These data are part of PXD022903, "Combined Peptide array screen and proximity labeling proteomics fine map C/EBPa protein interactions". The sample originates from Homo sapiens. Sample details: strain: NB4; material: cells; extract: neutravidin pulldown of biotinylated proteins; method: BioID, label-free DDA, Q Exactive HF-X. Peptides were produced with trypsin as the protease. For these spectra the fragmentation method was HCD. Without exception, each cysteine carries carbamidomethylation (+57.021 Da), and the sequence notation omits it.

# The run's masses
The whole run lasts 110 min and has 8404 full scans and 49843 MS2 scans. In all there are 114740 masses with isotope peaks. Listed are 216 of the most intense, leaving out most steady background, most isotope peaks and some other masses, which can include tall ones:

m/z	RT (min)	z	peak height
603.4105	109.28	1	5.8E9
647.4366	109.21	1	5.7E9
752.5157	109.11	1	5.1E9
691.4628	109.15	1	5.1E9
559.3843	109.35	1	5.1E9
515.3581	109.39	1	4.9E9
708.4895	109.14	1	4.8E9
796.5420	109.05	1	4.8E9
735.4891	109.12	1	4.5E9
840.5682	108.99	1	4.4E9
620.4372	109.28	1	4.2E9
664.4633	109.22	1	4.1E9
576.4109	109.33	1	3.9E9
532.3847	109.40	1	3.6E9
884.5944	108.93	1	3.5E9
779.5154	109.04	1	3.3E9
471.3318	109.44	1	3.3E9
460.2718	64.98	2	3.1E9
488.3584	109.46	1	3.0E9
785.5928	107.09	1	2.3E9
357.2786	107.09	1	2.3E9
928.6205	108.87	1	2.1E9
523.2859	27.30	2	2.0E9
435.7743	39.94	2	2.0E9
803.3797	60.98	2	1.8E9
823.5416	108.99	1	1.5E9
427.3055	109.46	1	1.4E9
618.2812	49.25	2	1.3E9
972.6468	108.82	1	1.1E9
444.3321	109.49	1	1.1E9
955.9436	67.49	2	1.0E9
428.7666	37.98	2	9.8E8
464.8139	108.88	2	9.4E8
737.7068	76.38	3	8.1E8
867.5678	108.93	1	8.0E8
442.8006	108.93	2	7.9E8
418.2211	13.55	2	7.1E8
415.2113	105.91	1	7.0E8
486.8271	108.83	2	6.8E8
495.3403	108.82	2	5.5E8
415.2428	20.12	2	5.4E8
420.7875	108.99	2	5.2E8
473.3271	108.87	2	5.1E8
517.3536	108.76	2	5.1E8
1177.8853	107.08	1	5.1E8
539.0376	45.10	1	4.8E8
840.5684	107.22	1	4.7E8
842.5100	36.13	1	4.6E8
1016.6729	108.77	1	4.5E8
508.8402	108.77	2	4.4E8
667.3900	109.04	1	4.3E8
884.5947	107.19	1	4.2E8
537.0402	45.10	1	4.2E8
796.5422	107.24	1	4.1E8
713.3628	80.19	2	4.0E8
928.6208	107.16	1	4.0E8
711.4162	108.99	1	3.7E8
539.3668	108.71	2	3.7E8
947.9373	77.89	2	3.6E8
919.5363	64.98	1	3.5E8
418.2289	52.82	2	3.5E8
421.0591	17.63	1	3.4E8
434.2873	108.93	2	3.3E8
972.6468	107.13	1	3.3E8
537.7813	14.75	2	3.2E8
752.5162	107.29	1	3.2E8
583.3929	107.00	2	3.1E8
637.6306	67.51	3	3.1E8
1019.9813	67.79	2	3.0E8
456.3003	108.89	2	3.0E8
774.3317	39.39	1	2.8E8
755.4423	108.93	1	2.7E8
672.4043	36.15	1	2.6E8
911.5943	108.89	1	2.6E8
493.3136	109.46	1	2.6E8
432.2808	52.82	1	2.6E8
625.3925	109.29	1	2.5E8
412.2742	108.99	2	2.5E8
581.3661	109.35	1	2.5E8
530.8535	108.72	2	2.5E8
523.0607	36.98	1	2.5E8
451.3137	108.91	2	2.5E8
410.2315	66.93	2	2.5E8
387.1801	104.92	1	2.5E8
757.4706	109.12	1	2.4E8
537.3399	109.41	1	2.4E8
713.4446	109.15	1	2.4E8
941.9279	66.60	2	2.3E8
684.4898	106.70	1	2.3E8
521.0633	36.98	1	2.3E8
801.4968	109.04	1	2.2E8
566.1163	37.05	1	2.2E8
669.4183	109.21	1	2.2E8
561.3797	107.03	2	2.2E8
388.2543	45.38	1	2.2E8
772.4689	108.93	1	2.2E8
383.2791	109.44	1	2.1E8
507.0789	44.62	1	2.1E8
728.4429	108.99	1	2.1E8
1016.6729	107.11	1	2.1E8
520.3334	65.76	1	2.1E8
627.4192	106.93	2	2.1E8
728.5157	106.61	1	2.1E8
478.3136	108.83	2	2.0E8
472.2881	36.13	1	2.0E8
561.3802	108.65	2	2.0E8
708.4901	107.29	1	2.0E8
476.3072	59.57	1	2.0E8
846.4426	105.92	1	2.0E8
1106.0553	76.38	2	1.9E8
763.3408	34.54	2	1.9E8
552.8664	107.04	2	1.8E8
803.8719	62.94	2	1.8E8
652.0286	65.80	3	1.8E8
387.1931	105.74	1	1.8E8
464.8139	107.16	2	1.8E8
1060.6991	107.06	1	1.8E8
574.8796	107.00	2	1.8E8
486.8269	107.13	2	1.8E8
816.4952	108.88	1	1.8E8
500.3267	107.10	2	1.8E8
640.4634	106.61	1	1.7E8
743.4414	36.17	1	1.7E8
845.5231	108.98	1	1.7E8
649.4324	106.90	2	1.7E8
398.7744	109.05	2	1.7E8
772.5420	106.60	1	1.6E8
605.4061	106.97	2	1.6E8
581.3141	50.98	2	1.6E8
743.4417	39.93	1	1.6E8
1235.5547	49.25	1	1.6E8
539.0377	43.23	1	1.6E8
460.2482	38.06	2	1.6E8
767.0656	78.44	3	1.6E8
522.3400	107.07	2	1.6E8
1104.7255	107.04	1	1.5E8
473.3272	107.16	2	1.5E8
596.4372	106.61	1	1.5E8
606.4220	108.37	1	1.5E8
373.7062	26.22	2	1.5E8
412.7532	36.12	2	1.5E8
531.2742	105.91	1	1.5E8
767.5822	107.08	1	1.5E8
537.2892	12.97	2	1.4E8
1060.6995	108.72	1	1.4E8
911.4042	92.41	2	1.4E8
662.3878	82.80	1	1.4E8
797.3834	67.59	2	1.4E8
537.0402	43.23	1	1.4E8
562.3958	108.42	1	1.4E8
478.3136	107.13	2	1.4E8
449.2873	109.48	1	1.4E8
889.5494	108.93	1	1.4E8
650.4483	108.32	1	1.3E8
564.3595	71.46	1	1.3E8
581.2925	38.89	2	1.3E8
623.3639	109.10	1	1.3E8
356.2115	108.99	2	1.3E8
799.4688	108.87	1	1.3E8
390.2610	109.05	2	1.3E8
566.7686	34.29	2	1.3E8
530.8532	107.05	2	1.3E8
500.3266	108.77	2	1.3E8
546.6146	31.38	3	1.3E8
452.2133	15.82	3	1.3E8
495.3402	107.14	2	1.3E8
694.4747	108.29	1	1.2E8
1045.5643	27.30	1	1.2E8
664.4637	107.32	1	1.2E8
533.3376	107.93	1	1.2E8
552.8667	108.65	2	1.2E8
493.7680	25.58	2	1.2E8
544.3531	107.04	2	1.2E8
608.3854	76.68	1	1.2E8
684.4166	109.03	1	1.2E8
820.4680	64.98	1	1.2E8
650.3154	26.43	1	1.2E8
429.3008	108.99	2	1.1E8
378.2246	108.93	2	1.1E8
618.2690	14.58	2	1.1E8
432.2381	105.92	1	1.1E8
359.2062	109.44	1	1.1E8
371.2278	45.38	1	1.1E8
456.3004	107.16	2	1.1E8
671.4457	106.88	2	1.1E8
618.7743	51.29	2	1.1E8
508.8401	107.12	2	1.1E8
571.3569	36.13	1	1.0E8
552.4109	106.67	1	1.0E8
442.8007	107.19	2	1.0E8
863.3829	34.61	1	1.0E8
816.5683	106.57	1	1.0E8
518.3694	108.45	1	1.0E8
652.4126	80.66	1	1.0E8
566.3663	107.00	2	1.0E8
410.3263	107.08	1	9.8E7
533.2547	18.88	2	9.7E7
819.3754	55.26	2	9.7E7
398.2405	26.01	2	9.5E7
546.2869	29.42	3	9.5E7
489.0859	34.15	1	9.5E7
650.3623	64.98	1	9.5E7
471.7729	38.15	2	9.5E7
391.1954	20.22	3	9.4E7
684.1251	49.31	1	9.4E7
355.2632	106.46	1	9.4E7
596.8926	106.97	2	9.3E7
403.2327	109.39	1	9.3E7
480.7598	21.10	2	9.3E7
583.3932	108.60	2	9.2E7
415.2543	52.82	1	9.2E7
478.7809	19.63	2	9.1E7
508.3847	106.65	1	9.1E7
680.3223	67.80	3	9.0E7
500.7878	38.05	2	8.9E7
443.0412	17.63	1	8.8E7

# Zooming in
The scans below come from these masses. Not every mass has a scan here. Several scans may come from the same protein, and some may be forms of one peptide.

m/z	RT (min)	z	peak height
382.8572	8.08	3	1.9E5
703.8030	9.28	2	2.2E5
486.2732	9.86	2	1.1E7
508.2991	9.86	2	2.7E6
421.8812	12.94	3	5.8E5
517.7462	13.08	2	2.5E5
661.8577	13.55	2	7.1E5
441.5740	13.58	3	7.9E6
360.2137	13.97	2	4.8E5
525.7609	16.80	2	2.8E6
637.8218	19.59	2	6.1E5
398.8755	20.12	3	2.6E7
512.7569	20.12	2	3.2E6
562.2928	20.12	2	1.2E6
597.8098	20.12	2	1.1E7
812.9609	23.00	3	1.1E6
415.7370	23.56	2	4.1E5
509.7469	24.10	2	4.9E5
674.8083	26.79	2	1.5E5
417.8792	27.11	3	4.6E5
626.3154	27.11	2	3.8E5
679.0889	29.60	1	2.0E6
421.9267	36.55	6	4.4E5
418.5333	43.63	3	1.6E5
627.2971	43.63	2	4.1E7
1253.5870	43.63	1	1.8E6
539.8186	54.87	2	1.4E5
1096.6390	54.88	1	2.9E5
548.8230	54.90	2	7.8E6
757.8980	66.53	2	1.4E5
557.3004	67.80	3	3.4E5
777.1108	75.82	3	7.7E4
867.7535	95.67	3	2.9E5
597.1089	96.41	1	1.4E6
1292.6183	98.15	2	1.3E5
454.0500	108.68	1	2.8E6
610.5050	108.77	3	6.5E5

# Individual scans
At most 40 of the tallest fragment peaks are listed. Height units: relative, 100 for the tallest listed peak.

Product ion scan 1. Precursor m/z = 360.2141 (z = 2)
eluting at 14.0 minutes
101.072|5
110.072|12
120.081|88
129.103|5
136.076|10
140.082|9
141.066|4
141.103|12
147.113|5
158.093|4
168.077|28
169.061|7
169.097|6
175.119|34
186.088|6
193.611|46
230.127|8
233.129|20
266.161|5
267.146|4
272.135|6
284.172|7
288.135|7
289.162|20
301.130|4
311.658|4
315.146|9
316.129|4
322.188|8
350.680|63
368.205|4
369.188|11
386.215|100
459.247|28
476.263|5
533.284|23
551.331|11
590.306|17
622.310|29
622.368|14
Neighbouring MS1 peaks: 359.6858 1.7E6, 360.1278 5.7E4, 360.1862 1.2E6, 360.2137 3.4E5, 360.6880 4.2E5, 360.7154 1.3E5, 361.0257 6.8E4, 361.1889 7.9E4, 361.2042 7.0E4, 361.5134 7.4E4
Plausible peptides:
  PAGPLHK	55%
  something unlisted	45%
Protein: CCAAT/enhancer-binding protein epsilon (CEBPE, Q15744), if the peptide is right
Assignments:
ion	m/z
y1	147.113
y2	284.172
y5	551.331
y6	622.368
b2	169.097
y1-H2O	129.103
y2-H2O	266.161
y2-NH3	267.146
a2	141.103
imm. H	110.072

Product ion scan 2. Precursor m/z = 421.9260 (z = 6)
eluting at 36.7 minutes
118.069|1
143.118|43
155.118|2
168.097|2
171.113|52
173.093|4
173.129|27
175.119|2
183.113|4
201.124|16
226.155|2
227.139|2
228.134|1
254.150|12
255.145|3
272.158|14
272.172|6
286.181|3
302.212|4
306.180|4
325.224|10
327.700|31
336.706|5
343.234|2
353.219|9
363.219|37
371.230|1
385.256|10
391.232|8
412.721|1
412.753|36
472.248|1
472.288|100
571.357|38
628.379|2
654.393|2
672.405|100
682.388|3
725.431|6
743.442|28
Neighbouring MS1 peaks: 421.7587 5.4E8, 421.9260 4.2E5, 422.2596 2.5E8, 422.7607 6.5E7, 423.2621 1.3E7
Plausible peptides: no reliable match

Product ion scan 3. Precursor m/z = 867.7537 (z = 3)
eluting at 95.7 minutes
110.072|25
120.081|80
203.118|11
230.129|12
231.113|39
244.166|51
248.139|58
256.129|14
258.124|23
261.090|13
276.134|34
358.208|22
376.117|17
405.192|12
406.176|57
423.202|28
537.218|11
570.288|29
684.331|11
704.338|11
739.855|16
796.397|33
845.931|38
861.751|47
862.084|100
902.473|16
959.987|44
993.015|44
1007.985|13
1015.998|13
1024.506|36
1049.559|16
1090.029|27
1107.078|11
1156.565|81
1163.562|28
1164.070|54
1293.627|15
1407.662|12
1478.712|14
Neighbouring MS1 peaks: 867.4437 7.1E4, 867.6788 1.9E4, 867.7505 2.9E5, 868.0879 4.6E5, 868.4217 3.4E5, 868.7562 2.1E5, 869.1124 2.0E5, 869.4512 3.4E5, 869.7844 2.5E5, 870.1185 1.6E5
Plausible peptides:
  QFFMEDIVLANHPDIFNPDNPK	99%
Protein: Double-strand break repair protein MRE11 (MRE11, P49959)
Assignments:
ion	m/z
y2	244.166
y3	358.208
y5	570.288
y6	684.331
y10	1156.565
y11	1293.627
y12	1407.662
y12²⁺	704.338
y13	1478.712
y13²⁺	739.855
y14²⁺	796.397
y15²⁺	845.931
y16²⁺	902.473
y17²⁺	959.987
y18²⁺	1024.506
y19²⁺	1090.029
y20²⁺	1163.562
b2	276.134
b3	423.202
y18-NH3²⁺	1015.998
b2-H2O	258.124
b3-H2O	405.192
b3-NH3	406.176
b4-NH3	537.218
a2	248.139
precursor-H2O³⁺	861.751
precursor-NH3³⁺	862.084
ME internal	261.090
MED internal	376.117
imm. H	110.072
imm. F	120.081
y20²⁺+i	1164.070

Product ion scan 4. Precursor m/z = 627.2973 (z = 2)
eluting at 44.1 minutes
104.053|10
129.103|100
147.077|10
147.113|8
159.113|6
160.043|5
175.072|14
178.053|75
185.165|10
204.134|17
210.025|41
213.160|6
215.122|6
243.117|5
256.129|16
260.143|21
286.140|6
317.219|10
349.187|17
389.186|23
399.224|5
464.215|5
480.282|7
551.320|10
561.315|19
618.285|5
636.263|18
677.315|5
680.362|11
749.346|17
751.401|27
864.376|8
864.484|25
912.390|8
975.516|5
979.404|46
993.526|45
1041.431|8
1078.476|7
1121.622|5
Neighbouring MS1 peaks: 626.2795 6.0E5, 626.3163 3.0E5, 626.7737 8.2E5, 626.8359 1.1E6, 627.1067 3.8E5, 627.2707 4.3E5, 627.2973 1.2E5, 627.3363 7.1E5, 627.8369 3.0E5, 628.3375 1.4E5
Plausible peptides:
  VLEYMAENER	90%
Protein: CCAAT/enhancer-binding protein epsilon (CEBPE, Q15744)
Assignments:
ion	m/z
y5	618.285
y7	912.390
y8	1041.431
b2	213.160
a2	185.165
imm. M	104.053
Probable second peptide in the scan: MKEIAEAYLGK (2+), giving y1 147.113, y2 204.134, b2 260.143, y3 317.219, b3 389.186, y4 480.282, y5 551.320, y6 680.362, y7 751.401, y8 864.484, y9 993.526, y10 1121.622

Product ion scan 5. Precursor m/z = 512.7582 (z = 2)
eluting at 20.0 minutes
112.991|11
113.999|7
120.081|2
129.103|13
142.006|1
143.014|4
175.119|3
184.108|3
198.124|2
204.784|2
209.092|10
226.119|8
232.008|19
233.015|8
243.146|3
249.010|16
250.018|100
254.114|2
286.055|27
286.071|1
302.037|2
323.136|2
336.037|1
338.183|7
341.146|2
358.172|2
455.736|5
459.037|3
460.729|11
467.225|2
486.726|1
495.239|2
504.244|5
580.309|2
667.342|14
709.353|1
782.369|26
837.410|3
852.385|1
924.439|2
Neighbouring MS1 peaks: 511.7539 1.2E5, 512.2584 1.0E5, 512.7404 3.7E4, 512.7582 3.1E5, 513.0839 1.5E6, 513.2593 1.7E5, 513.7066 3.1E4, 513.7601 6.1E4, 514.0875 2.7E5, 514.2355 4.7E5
Plausible peptides:
  NKDSLEYR	99%
Protein: CCAAT/enhancer-binding protein epsilon (CEBPE, Q15744)
Assignments:
ion	m/z
y1	175.119
y2	338.183
y3	467.225
y4	580.309
y5	667.342
y6	782.369
y7²⁺	455.736
b2	243.146
b3	358.172
b2-NH3	226.119
b3-NH3	341.146
precursor-NH3²⁺	504.244

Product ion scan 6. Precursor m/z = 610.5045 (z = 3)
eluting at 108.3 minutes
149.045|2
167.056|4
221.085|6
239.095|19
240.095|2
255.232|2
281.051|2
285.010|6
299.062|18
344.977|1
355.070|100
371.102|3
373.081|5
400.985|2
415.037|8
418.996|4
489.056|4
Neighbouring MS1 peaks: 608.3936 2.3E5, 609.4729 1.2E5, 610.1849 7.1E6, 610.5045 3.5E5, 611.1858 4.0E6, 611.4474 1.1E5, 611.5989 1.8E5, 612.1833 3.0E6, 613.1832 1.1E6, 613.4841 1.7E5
Plausible peptides: no reliable match

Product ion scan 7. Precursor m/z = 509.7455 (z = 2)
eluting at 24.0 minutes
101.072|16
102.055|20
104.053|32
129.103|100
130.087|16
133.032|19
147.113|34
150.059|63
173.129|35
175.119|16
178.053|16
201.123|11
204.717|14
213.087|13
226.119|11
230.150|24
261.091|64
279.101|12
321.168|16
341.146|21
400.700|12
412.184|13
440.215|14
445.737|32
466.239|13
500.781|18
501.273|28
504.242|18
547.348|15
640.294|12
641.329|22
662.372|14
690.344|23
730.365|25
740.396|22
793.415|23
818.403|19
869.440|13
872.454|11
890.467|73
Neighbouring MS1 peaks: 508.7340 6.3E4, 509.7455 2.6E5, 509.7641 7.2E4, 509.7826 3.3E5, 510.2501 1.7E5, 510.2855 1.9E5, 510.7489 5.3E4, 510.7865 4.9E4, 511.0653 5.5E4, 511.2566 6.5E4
Plausible peptides:
  TKAPQDVEM	95%
Protein: Uncharacterized protein C11orf98 (C11orf98, E9PRG8)
Assignments:
ion	m/z
y1	150.059
y2	279.101
b2	230.150
b6	641.329
b6²⁺	321.168
b7	740.396
b8	869.440
y2-H2O	261.091
PQD internal	341.146
APQD internal	412.184
PQDV internal	440.215
imm. Q	101.072
imm. E	102.055
imm. M	104.053

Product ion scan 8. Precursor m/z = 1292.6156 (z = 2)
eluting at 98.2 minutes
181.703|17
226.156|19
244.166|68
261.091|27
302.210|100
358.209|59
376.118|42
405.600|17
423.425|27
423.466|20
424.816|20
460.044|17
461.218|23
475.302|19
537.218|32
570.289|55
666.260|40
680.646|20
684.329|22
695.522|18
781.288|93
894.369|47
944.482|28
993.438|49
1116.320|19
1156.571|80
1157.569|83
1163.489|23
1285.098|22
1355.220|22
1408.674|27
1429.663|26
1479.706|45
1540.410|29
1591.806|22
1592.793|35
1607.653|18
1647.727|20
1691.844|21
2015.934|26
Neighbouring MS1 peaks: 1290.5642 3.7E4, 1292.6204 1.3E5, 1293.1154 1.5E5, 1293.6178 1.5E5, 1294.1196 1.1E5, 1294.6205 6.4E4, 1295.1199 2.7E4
Against scan 3, this peptide measures about 17.02 Da lighter. The peaks in common include scan 3's y2, y3, y5, y6 and y10.
Plausible peptides:
  [-17.0265]-QFFMEDIVLANHPDIFNPDNPK	99%
Protein: Double-strand break repair protein MRE11 (MRE11, P49959)
Assignments:
ion	m/z
y2	244.166
y3	358.209
y5	570.289
y6	684.329
y8	944.482
y10	1156.571
b4	537.218
b5	666.260
b6	781.288
b7	894.369
b8	993.438
y2-H2O	226.156
ME internal	261.091
MED internal	376.118
y10+i	1157.569

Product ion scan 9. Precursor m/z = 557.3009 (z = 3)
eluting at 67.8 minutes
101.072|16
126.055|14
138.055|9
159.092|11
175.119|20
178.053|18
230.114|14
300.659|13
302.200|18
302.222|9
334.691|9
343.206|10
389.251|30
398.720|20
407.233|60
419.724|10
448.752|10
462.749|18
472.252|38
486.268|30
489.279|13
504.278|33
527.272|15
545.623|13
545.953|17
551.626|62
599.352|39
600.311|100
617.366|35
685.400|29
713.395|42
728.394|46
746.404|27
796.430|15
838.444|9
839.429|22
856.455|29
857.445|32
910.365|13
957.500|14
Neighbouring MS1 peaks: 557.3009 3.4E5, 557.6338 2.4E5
Plausible peptides:
  SRVEQLT[-18.0106]QELDTLR	50%
  SRVEQLTQE[-18.0106]LDTLR	30%
  something unlisted	20%
The site of the modification is ambiguous.
Protein: CCAAT/enhancer-binding protein epsilon (CEBPE, Q15744), if the peptide is right
Assignments for the first candidate:
ion	m/z
y1	175.119
y3	389.251
y4	504.278
y5	617.366
y6	746.404
y8	957.500
b3	343.206
b4	472.252
b5	600.311
b5²⁺	300.659
b6	713.395
b7	796.430
b7²⁺	398.720
b8²⁺	462.749
b9²⁺	527.272
y4-H2O	486.268
y5-H2O	599.352
y6-H2O	728.394
y7-H2O	856.455
y7-NH3	857.445
a6	685.400
precursor-NH3³⁺	551.626
imm. Q	101.072

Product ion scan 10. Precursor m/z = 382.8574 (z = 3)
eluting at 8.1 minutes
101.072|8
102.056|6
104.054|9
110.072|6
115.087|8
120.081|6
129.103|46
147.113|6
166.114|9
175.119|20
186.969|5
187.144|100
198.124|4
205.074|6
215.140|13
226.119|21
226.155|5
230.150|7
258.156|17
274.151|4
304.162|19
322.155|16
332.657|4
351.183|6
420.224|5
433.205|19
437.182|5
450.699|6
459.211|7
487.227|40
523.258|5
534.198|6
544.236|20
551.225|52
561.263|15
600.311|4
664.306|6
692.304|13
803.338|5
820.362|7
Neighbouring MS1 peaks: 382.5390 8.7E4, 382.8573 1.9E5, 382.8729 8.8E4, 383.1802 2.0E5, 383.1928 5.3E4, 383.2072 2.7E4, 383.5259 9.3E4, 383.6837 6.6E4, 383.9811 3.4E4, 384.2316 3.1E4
Plausible peptides:
  TKPQMQEER	99%
Protein: U5 small nuclear ribonucleoprotein 200 kDa helicase (SNRNP200, O75643)
Assignments:
ion	m/z
y1	175.119
y2	304.162
y3	433.205
y4	561.263
y5	692.304
y6	820.362
y7²⁺	459.211
y8²⁺	523.258
b2	230.150
y4-NH3	544.236
y6-NH3	803.338
y7-NH3²⁺	450.699
imm. Q	101.072
imm. E	102.056
imm. M	104.054

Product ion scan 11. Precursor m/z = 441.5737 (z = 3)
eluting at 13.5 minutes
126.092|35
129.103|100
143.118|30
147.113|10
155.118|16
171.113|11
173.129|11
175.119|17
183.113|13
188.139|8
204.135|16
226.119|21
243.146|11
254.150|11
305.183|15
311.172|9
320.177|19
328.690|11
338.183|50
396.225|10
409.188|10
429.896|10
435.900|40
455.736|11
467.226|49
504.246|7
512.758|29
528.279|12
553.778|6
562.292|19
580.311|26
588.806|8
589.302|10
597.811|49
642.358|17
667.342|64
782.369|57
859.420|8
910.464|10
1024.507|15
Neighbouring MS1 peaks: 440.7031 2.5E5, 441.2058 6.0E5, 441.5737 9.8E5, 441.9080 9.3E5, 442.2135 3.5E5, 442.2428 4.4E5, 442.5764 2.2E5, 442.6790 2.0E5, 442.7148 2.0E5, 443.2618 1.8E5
Relative to scan 5, the neutral mass is about 298.20 Da heavier. Recurring here: scan 5's y1, y2, y3, y4, y5, y6 and y7²⁺.
Plausible peptides:
  KAVNKDSLEYR	99%
Protein: CCAAT/enhancer-binding protein epsilon (CEBPE, Q15744)
Assignments:
ion	m/z
y1	175.119
y2	338.183
y3	467.226
y4	580.311
y5	667.342
y6	782.369
y7	910.464
y7²⁺	455.736
y8	1024.507
y8²⁺	512.758
y9²⁺	562.292
y10²⁺	597.811
b6²⁺	328.690
y8-NH3²⁺	504.246
y9-NH3²⁺	553.778
y10-H2O²⁺	588.806
y10-NH3²⁺	589.302
b2-NH3	183.113
b4-NH3	396.225
b6-NH3²⁺	320.177
precursor-NH3³⁺	435.900
AV-CO internal	143.118
AV internal	171.113
NK internal	243.146

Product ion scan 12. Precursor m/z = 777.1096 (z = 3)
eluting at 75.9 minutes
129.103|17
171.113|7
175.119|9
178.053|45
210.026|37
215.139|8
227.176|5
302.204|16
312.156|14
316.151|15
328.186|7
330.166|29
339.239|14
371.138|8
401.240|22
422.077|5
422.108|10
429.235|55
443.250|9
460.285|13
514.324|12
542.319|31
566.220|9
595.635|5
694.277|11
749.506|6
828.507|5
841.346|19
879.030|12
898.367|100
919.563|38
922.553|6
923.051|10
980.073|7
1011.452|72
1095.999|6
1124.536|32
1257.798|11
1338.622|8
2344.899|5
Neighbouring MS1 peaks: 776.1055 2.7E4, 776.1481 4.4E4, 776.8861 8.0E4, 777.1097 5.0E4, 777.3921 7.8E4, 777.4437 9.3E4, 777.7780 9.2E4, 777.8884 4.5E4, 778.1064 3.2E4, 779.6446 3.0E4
Plausible peptides:
  IGSNNSTTPTVPLKPPPPLTLGK	90%
Protein: Integrator complex subunit 12 (INTS12, Q96CB8)
Assignments:
ion	m/z
y9	919.563
y9²⁺	460.285
y12	1257.798
y16²⁺	828.507
y17²⁺	879.030
y18²⁺	922.553
b2	171.113
y1-H2O	129.103
y4-NH3	401.240
y5-NH3	514.324
y18²⁺+i	923.051
Probable second peptide in the scan: ITDVIIGFQACCR (2+), giving y1 175.119, b2 215.139, b3 330.166, b4 429.235, b5 542.319, y4 566.220, y5 694.277, y6 841.346, y7 898.367, y8 1011.452, y9 1124.536

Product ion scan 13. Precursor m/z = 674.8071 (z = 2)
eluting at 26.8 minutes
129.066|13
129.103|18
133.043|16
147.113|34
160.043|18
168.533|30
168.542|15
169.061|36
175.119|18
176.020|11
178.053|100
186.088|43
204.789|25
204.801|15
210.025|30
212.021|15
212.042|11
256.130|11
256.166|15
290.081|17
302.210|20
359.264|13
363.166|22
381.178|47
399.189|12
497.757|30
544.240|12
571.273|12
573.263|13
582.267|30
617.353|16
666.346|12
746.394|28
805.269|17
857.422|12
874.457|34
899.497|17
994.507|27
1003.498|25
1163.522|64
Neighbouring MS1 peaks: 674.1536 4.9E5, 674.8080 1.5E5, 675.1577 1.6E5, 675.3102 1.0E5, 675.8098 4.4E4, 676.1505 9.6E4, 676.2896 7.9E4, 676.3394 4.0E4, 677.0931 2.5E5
Plausible peptides:
  GQCEQEEEVLK	99%
Protein: Lysine-specific demethylase 3A (KDM3A, Q9Y4C1)
Assignments:
ion	m/z
y1	147.113
y3	359.264
y5	617.353
y6	746.394
y7	874.457
y8	1003.498
y9	1163.522
y9²⁺	582.267
b2	186.088
y1-H2O	129.103
y7-NH3	857.422
y9-H2O²⁺	573.263
b2-NH3	169.061
imm. C(cam)	133.043

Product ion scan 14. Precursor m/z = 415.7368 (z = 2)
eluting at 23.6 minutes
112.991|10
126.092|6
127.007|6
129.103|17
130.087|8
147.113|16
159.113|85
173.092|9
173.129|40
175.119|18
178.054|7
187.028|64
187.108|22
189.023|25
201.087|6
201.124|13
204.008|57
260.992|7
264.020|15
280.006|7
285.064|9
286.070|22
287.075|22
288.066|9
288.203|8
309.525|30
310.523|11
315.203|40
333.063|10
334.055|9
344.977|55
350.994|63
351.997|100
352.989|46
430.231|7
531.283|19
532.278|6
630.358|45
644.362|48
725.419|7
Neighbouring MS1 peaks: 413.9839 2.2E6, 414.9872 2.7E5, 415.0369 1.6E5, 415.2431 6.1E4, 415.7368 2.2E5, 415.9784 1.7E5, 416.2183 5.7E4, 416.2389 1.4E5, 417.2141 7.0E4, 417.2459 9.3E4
Plausible peptides:
  SVLTDPAK	99%
Protein: Lysine-specific demethylase 3A (KDM3A, Q9Y4C1)
Assignments:
ion	m/z
y1	147.113
y3	315.203
y4	430.231
y5	531.283
y6	644.362
b2	187.108
y1-H2O	129.103
y1-NH3	130.087
y2-NH3	201.124
y7-H2O	725.419
a2	159.113

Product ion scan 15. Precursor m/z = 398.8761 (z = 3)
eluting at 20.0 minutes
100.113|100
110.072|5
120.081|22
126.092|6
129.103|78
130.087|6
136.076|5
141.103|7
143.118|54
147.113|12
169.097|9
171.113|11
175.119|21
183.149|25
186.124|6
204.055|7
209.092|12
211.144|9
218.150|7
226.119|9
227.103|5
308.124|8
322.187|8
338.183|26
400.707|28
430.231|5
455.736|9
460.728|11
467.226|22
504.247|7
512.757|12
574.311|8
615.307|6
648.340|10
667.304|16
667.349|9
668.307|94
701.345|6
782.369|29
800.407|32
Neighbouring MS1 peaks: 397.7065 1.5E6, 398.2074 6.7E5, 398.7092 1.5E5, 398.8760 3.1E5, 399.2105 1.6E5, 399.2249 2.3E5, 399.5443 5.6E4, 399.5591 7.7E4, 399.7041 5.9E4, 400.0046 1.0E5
Relative to scan 11, the neutral mass is about 128.09 Da lighter. Recurring here: that scan's y1, y2, y3, y6, y7²⁺ and y8²⁺.
Plausible peptides:
  AVNKDSLEYR	99%
Protein: CCAAT/enhancer-binding protein epsilon (CEBPE, Q15744)
Assignments:
ion	m/z
y1	175.119
y2	338.183
y3	467.226
y6	782.369
y7²⁺	455.736
y8²⁺	512.757
b2	171.113
b6	615.307
y8-NH3²⁺	504.247
a2	143.118
imm. Y	136.076

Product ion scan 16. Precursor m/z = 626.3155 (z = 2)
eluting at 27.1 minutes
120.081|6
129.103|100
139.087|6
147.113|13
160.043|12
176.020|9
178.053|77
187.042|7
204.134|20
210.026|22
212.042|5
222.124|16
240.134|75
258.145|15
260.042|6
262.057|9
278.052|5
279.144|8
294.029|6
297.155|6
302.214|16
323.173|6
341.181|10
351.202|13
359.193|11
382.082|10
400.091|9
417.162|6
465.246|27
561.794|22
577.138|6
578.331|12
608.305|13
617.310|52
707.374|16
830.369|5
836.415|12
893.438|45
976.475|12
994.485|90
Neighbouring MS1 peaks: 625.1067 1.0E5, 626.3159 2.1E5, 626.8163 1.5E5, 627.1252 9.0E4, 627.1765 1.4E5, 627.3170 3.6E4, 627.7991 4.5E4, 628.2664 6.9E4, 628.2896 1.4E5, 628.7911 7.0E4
Plausible peptides:
  EKTGEEINFGK	99%
Protein: Double-strand break repair protein MRE11 (MRE11, P49959)
Assignments:
ion	m/z
y1	147.113
y2	204.134
y3	351.202
y4	465.246
y5	578.331
y6	707.374
y7	836.415
y8	893.438
y9	994.485
y10²⁺	561.794
b2	258.145
b3	359.193
y1-H2O	129.103
y9-H2O	976.475
b2-H2O	240.134
b3-H2O	341.181
precursor-H2O²⁺	617.310
TGEE internal	417.162
imm. F	120.081

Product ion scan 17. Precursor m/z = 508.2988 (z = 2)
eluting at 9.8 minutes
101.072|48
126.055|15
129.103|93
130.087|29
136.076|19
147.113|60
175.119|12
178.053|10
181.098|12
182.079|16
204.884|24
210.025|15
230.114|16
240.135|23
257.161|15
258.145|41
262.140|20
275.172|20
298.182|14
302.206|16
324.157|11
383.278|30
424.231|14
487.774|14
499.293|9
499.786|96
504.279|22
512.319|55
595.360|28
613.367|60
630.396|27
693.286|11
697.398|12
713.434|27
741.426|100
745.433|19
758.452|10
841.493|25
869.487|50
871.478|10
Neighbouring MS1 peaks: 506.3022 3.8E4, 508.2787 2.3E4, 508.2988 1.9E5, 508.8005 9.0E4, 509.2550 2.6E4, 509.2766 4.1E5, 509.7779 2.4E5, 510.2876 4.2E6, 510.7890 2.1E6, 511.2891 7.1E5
Plausible peptides:
  RILETQQK	95%
Protein: CCAAT/enhancer-binding protein epsilon (CEBPE, Q15744)
Assignments:
ion	m/z
y1	147.113
y2	275.172
y4	504.279
b3	383.278
b4	512.319
b5	613.367
b6	741.426
b7	869.487
y1-H2O	129.103
y1-NH3	130.087
y2-H2O	257.161
y2-NH3	258.145
b5-H2O	595.360
b5-H2O²⁺	298.182
a6	713.434
a7	841.493
precursor-H2O²⁺	499.293
precursor-NH3²⁺	499.786
TQ internal	230.114
imm. Q	101.072

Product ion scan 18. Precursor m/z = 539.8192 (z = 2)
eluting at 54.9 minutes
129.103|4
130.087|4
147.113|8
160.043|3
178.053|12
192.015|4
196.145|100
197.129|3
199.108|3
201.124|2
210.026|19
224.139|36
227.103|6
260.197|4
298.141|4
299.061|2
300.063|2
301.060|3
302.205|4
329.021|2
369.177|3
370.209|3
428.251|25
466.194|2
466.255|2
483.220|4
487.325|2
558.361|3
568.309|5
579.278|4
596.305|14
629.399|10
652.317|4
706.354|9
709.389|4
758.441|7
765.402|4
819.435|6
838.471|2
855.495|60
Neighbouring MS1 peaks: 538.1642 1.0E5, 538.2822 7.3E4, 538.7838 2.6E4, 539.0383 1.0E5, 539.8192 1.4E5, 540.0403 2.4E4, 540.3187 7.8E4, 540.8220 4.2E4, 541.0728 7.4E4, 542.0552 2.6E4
Plausible peptides: unknown

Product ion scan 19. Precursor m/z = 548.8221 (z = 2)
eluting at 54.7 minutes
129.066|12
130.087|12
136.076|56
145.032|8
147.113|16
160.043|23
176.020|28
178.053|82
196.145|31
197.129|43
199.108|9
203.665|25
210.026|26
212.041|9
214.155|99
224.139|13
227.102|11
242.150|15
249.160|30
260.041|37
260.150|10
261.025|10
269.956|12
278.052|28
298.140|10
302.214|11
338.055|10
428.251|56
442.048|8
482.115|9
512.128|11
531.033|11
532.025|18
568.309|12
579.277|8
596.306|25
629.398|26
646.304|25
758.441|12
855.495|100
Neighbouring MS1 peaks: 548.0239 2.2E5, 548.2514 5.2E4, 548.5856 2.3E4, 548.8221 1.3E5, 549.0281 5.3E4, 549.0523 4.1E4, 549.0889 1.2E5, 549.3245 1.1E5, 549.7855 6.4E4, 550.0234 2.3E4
Plausible peptides:
  QIPEAANLIK	90%
Protein: CCAAT/enhancer-binding protein epsilon (CEBPE, Q15744)
Assignments:
ion	m/z
y1	147.113
y6	629.398
y7	758.441
y8	855.495
y8²⁺	428.251
b2	242.150
y1-NH3	130.087
b2-H2O	224.139
a2	214.155
PEA internal	298.140
PEAANL internal	596.306

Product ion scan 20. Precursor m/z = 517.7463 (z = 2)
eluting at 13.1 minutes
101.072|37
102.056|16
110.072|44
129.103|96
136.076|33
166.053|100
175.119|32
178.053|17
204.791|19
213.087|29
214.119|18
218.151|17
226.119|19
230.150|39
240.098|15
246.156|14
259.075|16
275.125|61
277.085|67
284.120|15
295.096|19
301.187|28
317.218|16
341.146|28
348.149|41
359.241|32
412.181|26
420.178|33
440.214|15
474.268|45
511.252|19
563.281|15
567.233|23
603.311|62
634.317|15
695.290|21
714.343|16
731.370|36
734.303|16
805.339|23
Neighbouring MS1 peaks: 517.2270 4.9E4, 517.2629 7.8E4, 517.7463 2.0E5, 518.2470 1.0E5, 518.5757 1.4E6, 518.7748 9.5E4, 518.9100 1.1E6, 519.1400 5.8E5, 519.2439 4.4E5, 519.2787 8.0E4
Plausible peptides:
  TKAPQDVEM[+15.9949]	98%
Protein: Uncharacterized protein C11orf98 (C11orf98, E9PRG8)
Assignments:
ion	m/z
y1	166.053
y2	295.096
y6	734.303
y7	805.339
b2	230.150
b3	301.187
y2-H2O	277.085
PQD internal	341.146
APQD internal	412.181
PQDV internal	440.214
imm. Q	101.072
imm. E	102.056

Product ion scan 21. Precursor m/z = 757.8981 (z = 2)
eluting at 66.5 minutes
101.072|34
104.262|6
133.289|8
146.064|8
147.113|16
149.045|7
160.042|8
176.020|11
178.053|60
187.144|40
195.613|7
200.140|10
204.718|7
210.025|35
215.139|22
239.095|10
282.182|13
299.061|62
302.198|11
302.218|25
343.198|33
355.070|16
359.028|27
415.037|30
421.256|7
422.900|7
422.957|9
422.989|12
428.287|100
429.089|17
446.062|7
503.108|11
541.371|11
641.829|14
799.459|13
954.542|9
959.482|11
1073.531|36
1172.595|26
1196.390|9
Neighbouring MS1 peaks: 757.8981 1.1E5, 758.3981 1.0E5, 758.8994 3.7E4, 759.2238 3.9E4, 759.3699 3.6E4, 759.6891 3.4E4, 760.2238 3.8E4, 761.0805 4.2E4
Plausible peptides:
  TLQVNCEEIPALK	99%
Protein: Lysine-specific demethylase 3A (KDM3A, Q9Y4C1)
Assignments:
ion	m/z
y1	147.113
y4	428.287
y5	541.371
y7	799.459
y8	959.482
y9	1073.531
y10	1172.595
b2	215.139
b3	343.198
y11-H2O²⁺	641.829
a2	187.144
IPA internal	282.182
imm. Q	101.072

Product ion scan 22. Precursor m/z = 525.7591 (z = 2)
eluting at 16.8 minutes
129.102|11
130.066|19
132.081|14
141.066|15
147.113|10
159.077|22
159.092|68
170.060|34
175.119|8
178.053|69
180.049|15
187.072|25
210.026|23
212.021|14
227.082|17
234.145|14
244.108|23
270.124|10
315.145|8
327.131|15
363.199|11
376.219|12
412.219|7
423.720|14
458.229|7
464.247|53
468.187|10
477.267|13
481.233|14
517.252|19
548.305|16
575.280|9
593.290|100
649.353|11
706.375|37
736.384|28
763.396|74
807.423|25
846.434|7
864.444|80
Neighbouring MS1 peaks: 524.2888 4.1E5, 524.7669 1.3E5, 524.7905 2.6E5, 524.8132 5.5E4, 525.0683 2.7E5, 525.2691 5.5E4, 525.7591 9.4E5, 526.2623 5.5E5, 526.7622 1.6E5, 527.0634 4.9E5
Plausible peptides:
  ADTGLETSTR	99%
Protein: Double-strand break repair protein MRE11 (MRE11, P49959)
Assignments:
ion	m/z
y1	175.119
y3	363.199
y4	464.247
y5	593.290
y6	706.375
y7	763.396
y8	864.444
b2	187.072
b5	458.229
y5-H2O	575.280
y8-H2O	846.434
y8-H2O²⁺	423.720
y9-H2O²⁺	481.233
b4-H2O	327.131
a2	159.077

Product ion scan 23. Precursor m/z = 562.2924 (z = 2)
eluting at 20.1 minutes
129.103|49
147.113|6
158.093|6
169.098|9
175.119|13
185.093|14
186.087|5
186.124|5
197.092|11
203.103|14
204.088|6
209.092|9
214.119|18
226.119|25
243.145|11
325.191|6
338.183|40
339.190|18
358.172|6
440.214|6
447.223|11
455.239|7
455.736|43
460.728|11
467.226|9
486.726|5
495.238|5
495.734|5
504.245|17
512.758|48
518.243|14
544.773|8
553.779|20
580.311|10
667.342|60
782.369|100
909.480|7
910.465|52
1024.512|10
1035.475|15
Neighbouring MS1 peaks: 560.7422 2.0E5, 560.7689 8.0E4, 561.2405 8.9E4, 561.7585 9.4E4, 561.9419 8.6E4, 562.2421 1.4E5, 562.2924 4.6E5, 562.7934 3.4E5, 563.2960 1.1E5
Relative to scan 15, the neutral mass is about 71.04 Da lighter. The two peak together, so the shorter may have broken off the longer in the ion source. Recurring here: that scan's y1, y2, y3, y6, y7²⁺ and y8²⁺.
Plausible peptides:
  VNKDSLEYR	99%
Protein: CCAAT/enhancer-binding protein epsilon (CEBPE, Q15744)
Assignments:
ion	m/z
y1	175.119
y2	338.183
y3	467.226
y4	580.311
y5	667.342
y6	782.369
y7	910.465
y7²⁺	455.736
y8	1024.512
y8²⁺	512.758
b2	214.119
y1-NH3	158.093
y7-NH3²⁺	447.223
y8-NH3²⁺	504.245
b2-NH3	197.092
b3-NH3	325.191
b4-NH3	440.214
a2	186.124
precursor-NH3²⁺	553.779
NK internal	243.145
NKD internal	358.172

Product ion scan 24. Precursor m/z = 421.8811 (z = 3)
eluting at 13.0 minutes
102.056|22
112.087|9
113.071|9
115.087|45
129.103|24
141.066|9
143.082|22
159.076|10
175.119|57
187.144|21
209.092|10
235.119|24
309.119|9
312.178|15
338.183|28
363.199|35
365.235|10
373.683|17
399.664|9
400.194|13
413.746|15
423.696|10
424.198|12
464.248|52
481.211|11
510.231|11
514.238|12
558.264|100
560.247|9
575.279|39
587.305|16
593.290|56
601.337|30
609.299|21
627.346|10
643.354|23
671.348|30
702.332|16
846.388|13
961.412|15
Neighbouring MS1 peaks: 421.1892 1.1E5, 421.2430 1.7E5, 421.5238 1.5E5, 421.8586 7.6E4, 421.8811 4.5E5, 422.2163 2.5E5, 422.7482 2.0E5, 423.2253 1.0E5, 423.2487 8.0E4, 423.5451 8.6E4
Relative to scan 22, the neutral mass is about 213.12 Da heavier. The peaks in common include that scan's y1, y3, y4 and y5. Moved by the same mass: that scan's b2 to 400.194 (b4 here), b5 to 671.348 (b7 here).
Plausible peptides:
  GRADTGLETSTR	99%
Protein: Double-strand break repair protein MRE11 (MRE11, P49959)
Assignments:
ion	m/z
y1	175.119
y3	363.199
y4	464.248
y5	593.290
b4	400.194
b6	558.264
b7	671.348
y5-H2O	575.279
a7	643.354
TG-H2O internal	141.066
TG internal	159.076
imm. E	102.056
imm. R-NH3	112.087
Probable second peptide in the scan: AAGTDGSDFQHR (3+), giving b2 143.082, y2 312.178, y4 587.305, y5 702.332, y7 846.388, y8 961.412

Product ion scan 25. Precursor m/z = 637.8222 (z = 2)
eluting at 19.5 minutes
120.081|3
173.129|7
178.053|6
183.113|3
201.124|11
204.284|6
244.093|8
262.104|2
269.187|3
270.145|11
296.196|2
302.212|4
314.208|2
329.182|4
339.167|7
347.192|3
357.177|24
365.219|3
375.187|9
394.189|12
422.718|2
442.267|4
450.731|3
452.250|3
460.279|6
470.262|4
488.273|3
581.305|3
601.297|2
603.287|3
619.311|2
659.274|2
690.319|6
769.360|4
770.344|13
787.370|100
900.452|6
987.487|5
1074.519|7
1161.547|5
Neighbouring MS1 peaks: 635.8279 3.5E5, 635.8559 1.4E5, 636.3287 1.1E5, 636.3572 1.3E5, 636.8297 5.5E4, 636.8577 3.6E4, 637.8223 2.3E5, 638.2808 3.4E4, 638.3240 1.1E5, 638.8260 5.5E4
Plausible peptides:
  ISSSLPSGNNNGK	99%
Protein: Integrator complex subunit 12 (INTS12, Q96CB8)
Assignments:
ion	m/z
y6	603.287
y7	690.319
y8	787.370
y8²⁺	394.189
y9	900.452
y9²⁺	450.731
y10	987.487
y11	1074.519
y12	1161.547
b2	201.124
b4	375.187
b5	488.273
y8-H2O	769.360
y8-NH3	770.344
b2-H2O	183.113
b3-H2O	270.145
b4-H2O	357.177
b5-H2O	470.262
a2	173.129
a4	347.192
a5	460.279
SSS-H2O internal	244.093
SSS internal	262.104

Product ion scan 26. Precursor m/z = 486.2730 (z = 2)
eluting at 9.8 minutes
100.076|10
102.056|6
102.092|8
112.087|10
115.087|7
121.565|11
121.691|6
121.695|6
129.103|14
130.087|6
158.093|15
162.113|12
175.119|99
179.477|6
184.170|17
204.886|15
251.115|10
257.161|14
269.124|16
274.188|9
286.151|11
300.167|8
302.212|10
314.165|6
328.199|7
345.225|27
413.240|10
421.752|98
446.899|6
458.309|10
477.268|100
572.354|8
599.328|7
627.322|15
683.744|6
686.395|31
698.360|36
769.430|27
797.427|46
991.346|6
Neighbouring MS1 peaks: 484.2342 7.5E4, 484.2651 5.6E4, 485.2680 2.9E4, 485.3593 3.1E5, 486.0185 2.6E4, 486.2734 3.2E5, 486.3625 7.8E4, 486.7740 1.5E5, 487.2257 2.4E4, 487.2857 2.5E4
Plausible peptides:
  ERNNIAVR	99%
Protein: CCAAT/enhancer-binding protein epsilon (CEBPE, Q15744) (or a close relative)
Assignments:
ion	m/z
y1	175.119
y2	274.188
y3	345.225
y4	458.309
y5	572.354
y6	686.395
y7²⁺	421.752
b2	286.151
b5	627.322
b5²⁺	314.165
b6	698.360
b7	797.427
y1-NH3	158.093
y2-NH3	257.161
y3-NH3	328.199
y7-NH3²⁺	413.240
b2-NH3	269.124
a1	102.056
a5	599.328
a7	769.430
precursor-H2O²⁺	477.268
imm. R-NH3	112.087

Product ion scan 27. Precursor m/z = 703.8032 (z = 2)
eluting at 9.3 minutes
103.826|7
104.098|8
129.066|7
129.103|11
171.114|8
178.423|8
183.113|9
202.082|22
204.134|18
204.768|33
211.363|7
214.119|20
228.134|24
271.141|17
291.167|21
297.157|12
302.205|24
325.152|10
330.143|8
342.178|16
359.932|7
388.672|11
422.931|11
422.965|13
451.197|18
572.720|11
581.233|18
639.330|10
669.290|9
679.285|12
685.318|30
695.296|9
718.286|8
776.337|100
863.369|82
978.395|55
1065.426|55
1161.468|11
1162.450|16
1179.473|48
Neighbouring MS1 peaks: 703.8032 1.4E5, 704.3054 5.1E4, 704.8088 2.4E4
Plausible peptides:
  AGVNSDSPNNCSGK	99%
Protein: Lysine-specific demethylase 3A (KDM3A, Q9Y4C1)
Assignments:
ion	m/z
y2	204.134
y3	291.167
y4	451.197
y6	679.285
y7	776.337
y7²⁺	388.672
y8	863.369
y9	978.395
y10	1065.426
y11	1179.473
b2	129.066
b3	228.134
b4	342.178
y1-H2O	129.103
y11-H2O	1161.468
y11-NH3	1162.450
y11-H2O²⁺	581.233
b4-NH3	325.152
precursor-NH3²⁺	695.296
NS internal	202.082
VN internal	214.119
GVN internal	271.141

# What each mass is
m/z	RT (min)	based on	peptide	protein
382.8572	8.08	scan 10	TKPQMQEER	SNRNP200
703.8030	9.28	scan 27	AGVNSDSPNNCSGK	KDM3A
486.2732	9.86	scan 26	ERNNIAVR	CEBPE (or a close relative)
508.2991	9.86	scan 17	RILETQQK	CEBPE
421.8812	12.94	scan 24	GRADTGLETSTR	MRE11
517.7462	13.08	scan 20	TKAPQDVEM[+15.9949]	C11orf98
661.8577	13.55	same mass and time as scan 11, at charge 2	KAVNKDSLEYR	CEBPE
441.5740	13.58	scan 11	KAVNKDSLEYR	CEBPE
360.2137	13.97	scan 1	PAGPLHK (uncertain)	CEBPE, if the peptide is right
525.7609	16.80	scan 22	ADTGLETSTR	MRE11
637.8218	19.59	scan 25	ISSSLPSGNNNGK	INTS12
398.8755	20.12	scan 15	AVNKDSLEYR	CEBPE
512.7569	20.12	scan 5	NKDSLEYR	CEBPE
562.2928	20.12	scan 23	VNKDSLEYR	CEBPE
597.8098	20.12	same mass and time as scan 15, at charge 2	AVNKDSLEYR	CEBPE
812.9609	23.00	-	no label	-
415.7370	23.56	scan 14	SVLTDPAK	KDM3A
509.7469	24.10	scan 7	TKAPQDVEM	C11orf98
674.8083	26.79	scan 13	GQCEQEEEVLK	KDM3A
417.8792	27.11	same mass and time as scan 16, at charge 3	EKTGEEINFGK	MRE11
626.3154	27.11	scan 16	EKTGEEINFGK	MRE11
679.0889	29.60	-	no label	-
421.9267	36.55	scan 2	no label	-
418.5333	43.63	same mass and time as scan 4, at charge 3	VLEYMAENER	CEBPE
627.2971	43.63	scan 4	VLEYMAENER	CEBPE
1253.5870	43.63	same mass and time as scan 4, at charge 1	VLEYMAENER	CEBPE
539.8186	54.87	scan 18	no label	-
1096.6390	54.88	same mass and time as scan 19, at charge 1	QIPEAANLIK	CEBPE
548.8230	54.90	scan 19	QIPEAANLIK	CEBPE
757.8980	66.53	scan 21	TLQVNCEEIPALK	KDM3A
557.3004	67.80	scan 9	SRVEQLT[-18.0106]QELDTLR (uncertain)	CEBPE, if the peptide is right
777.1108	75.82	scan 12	IGSNNSTTPTVPLKPPPPLTLGK	INTS12
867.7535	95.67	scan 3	QFFMEDIVLANHPDIFNPDNPK	MRE11
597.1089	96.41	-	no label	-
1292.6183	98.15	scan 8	[-17.0265]-QFFMEDIVLANHPDIFNPDNPK	MRE11
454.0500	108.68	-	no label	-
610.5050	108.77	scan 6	no label	-

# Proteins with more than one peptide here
- Scans 3, 8, 16, 22 and 24: 4 peptides of Double-strand break repair protein MRE11 (MRE11, P49959). These scans cover residues 306-327, 406-416 and 593-604 of its 708 residues.
- Scans 4, 5, 11, 15, 17, 19, 23 and 26: 8 peptides of CCAAT/enhancer-binding protein epsilon (CEBPE, Q15744). These scans cover residues 198-208, 212-219, 228-245 and 266-275 of its 281 residues. 1 of the peptides could also come from a close relative. Scans 1 and 9 may belong here too.
- Scans 12 and 25: 2 peptides of Integrator complex subunit 12 (INTS12, Q96CB8). These scans cover residues 73-85 and 348-370 of its 462 residues.
- Scans 13, 14, 21 and 27: 4 peptides of Lysine-specific demethylase 3A (KDM3A, Q9Y4C1). These scans cover residues 220-232, 457-470, 512-519 and 1138-1148 of its 1321 residues.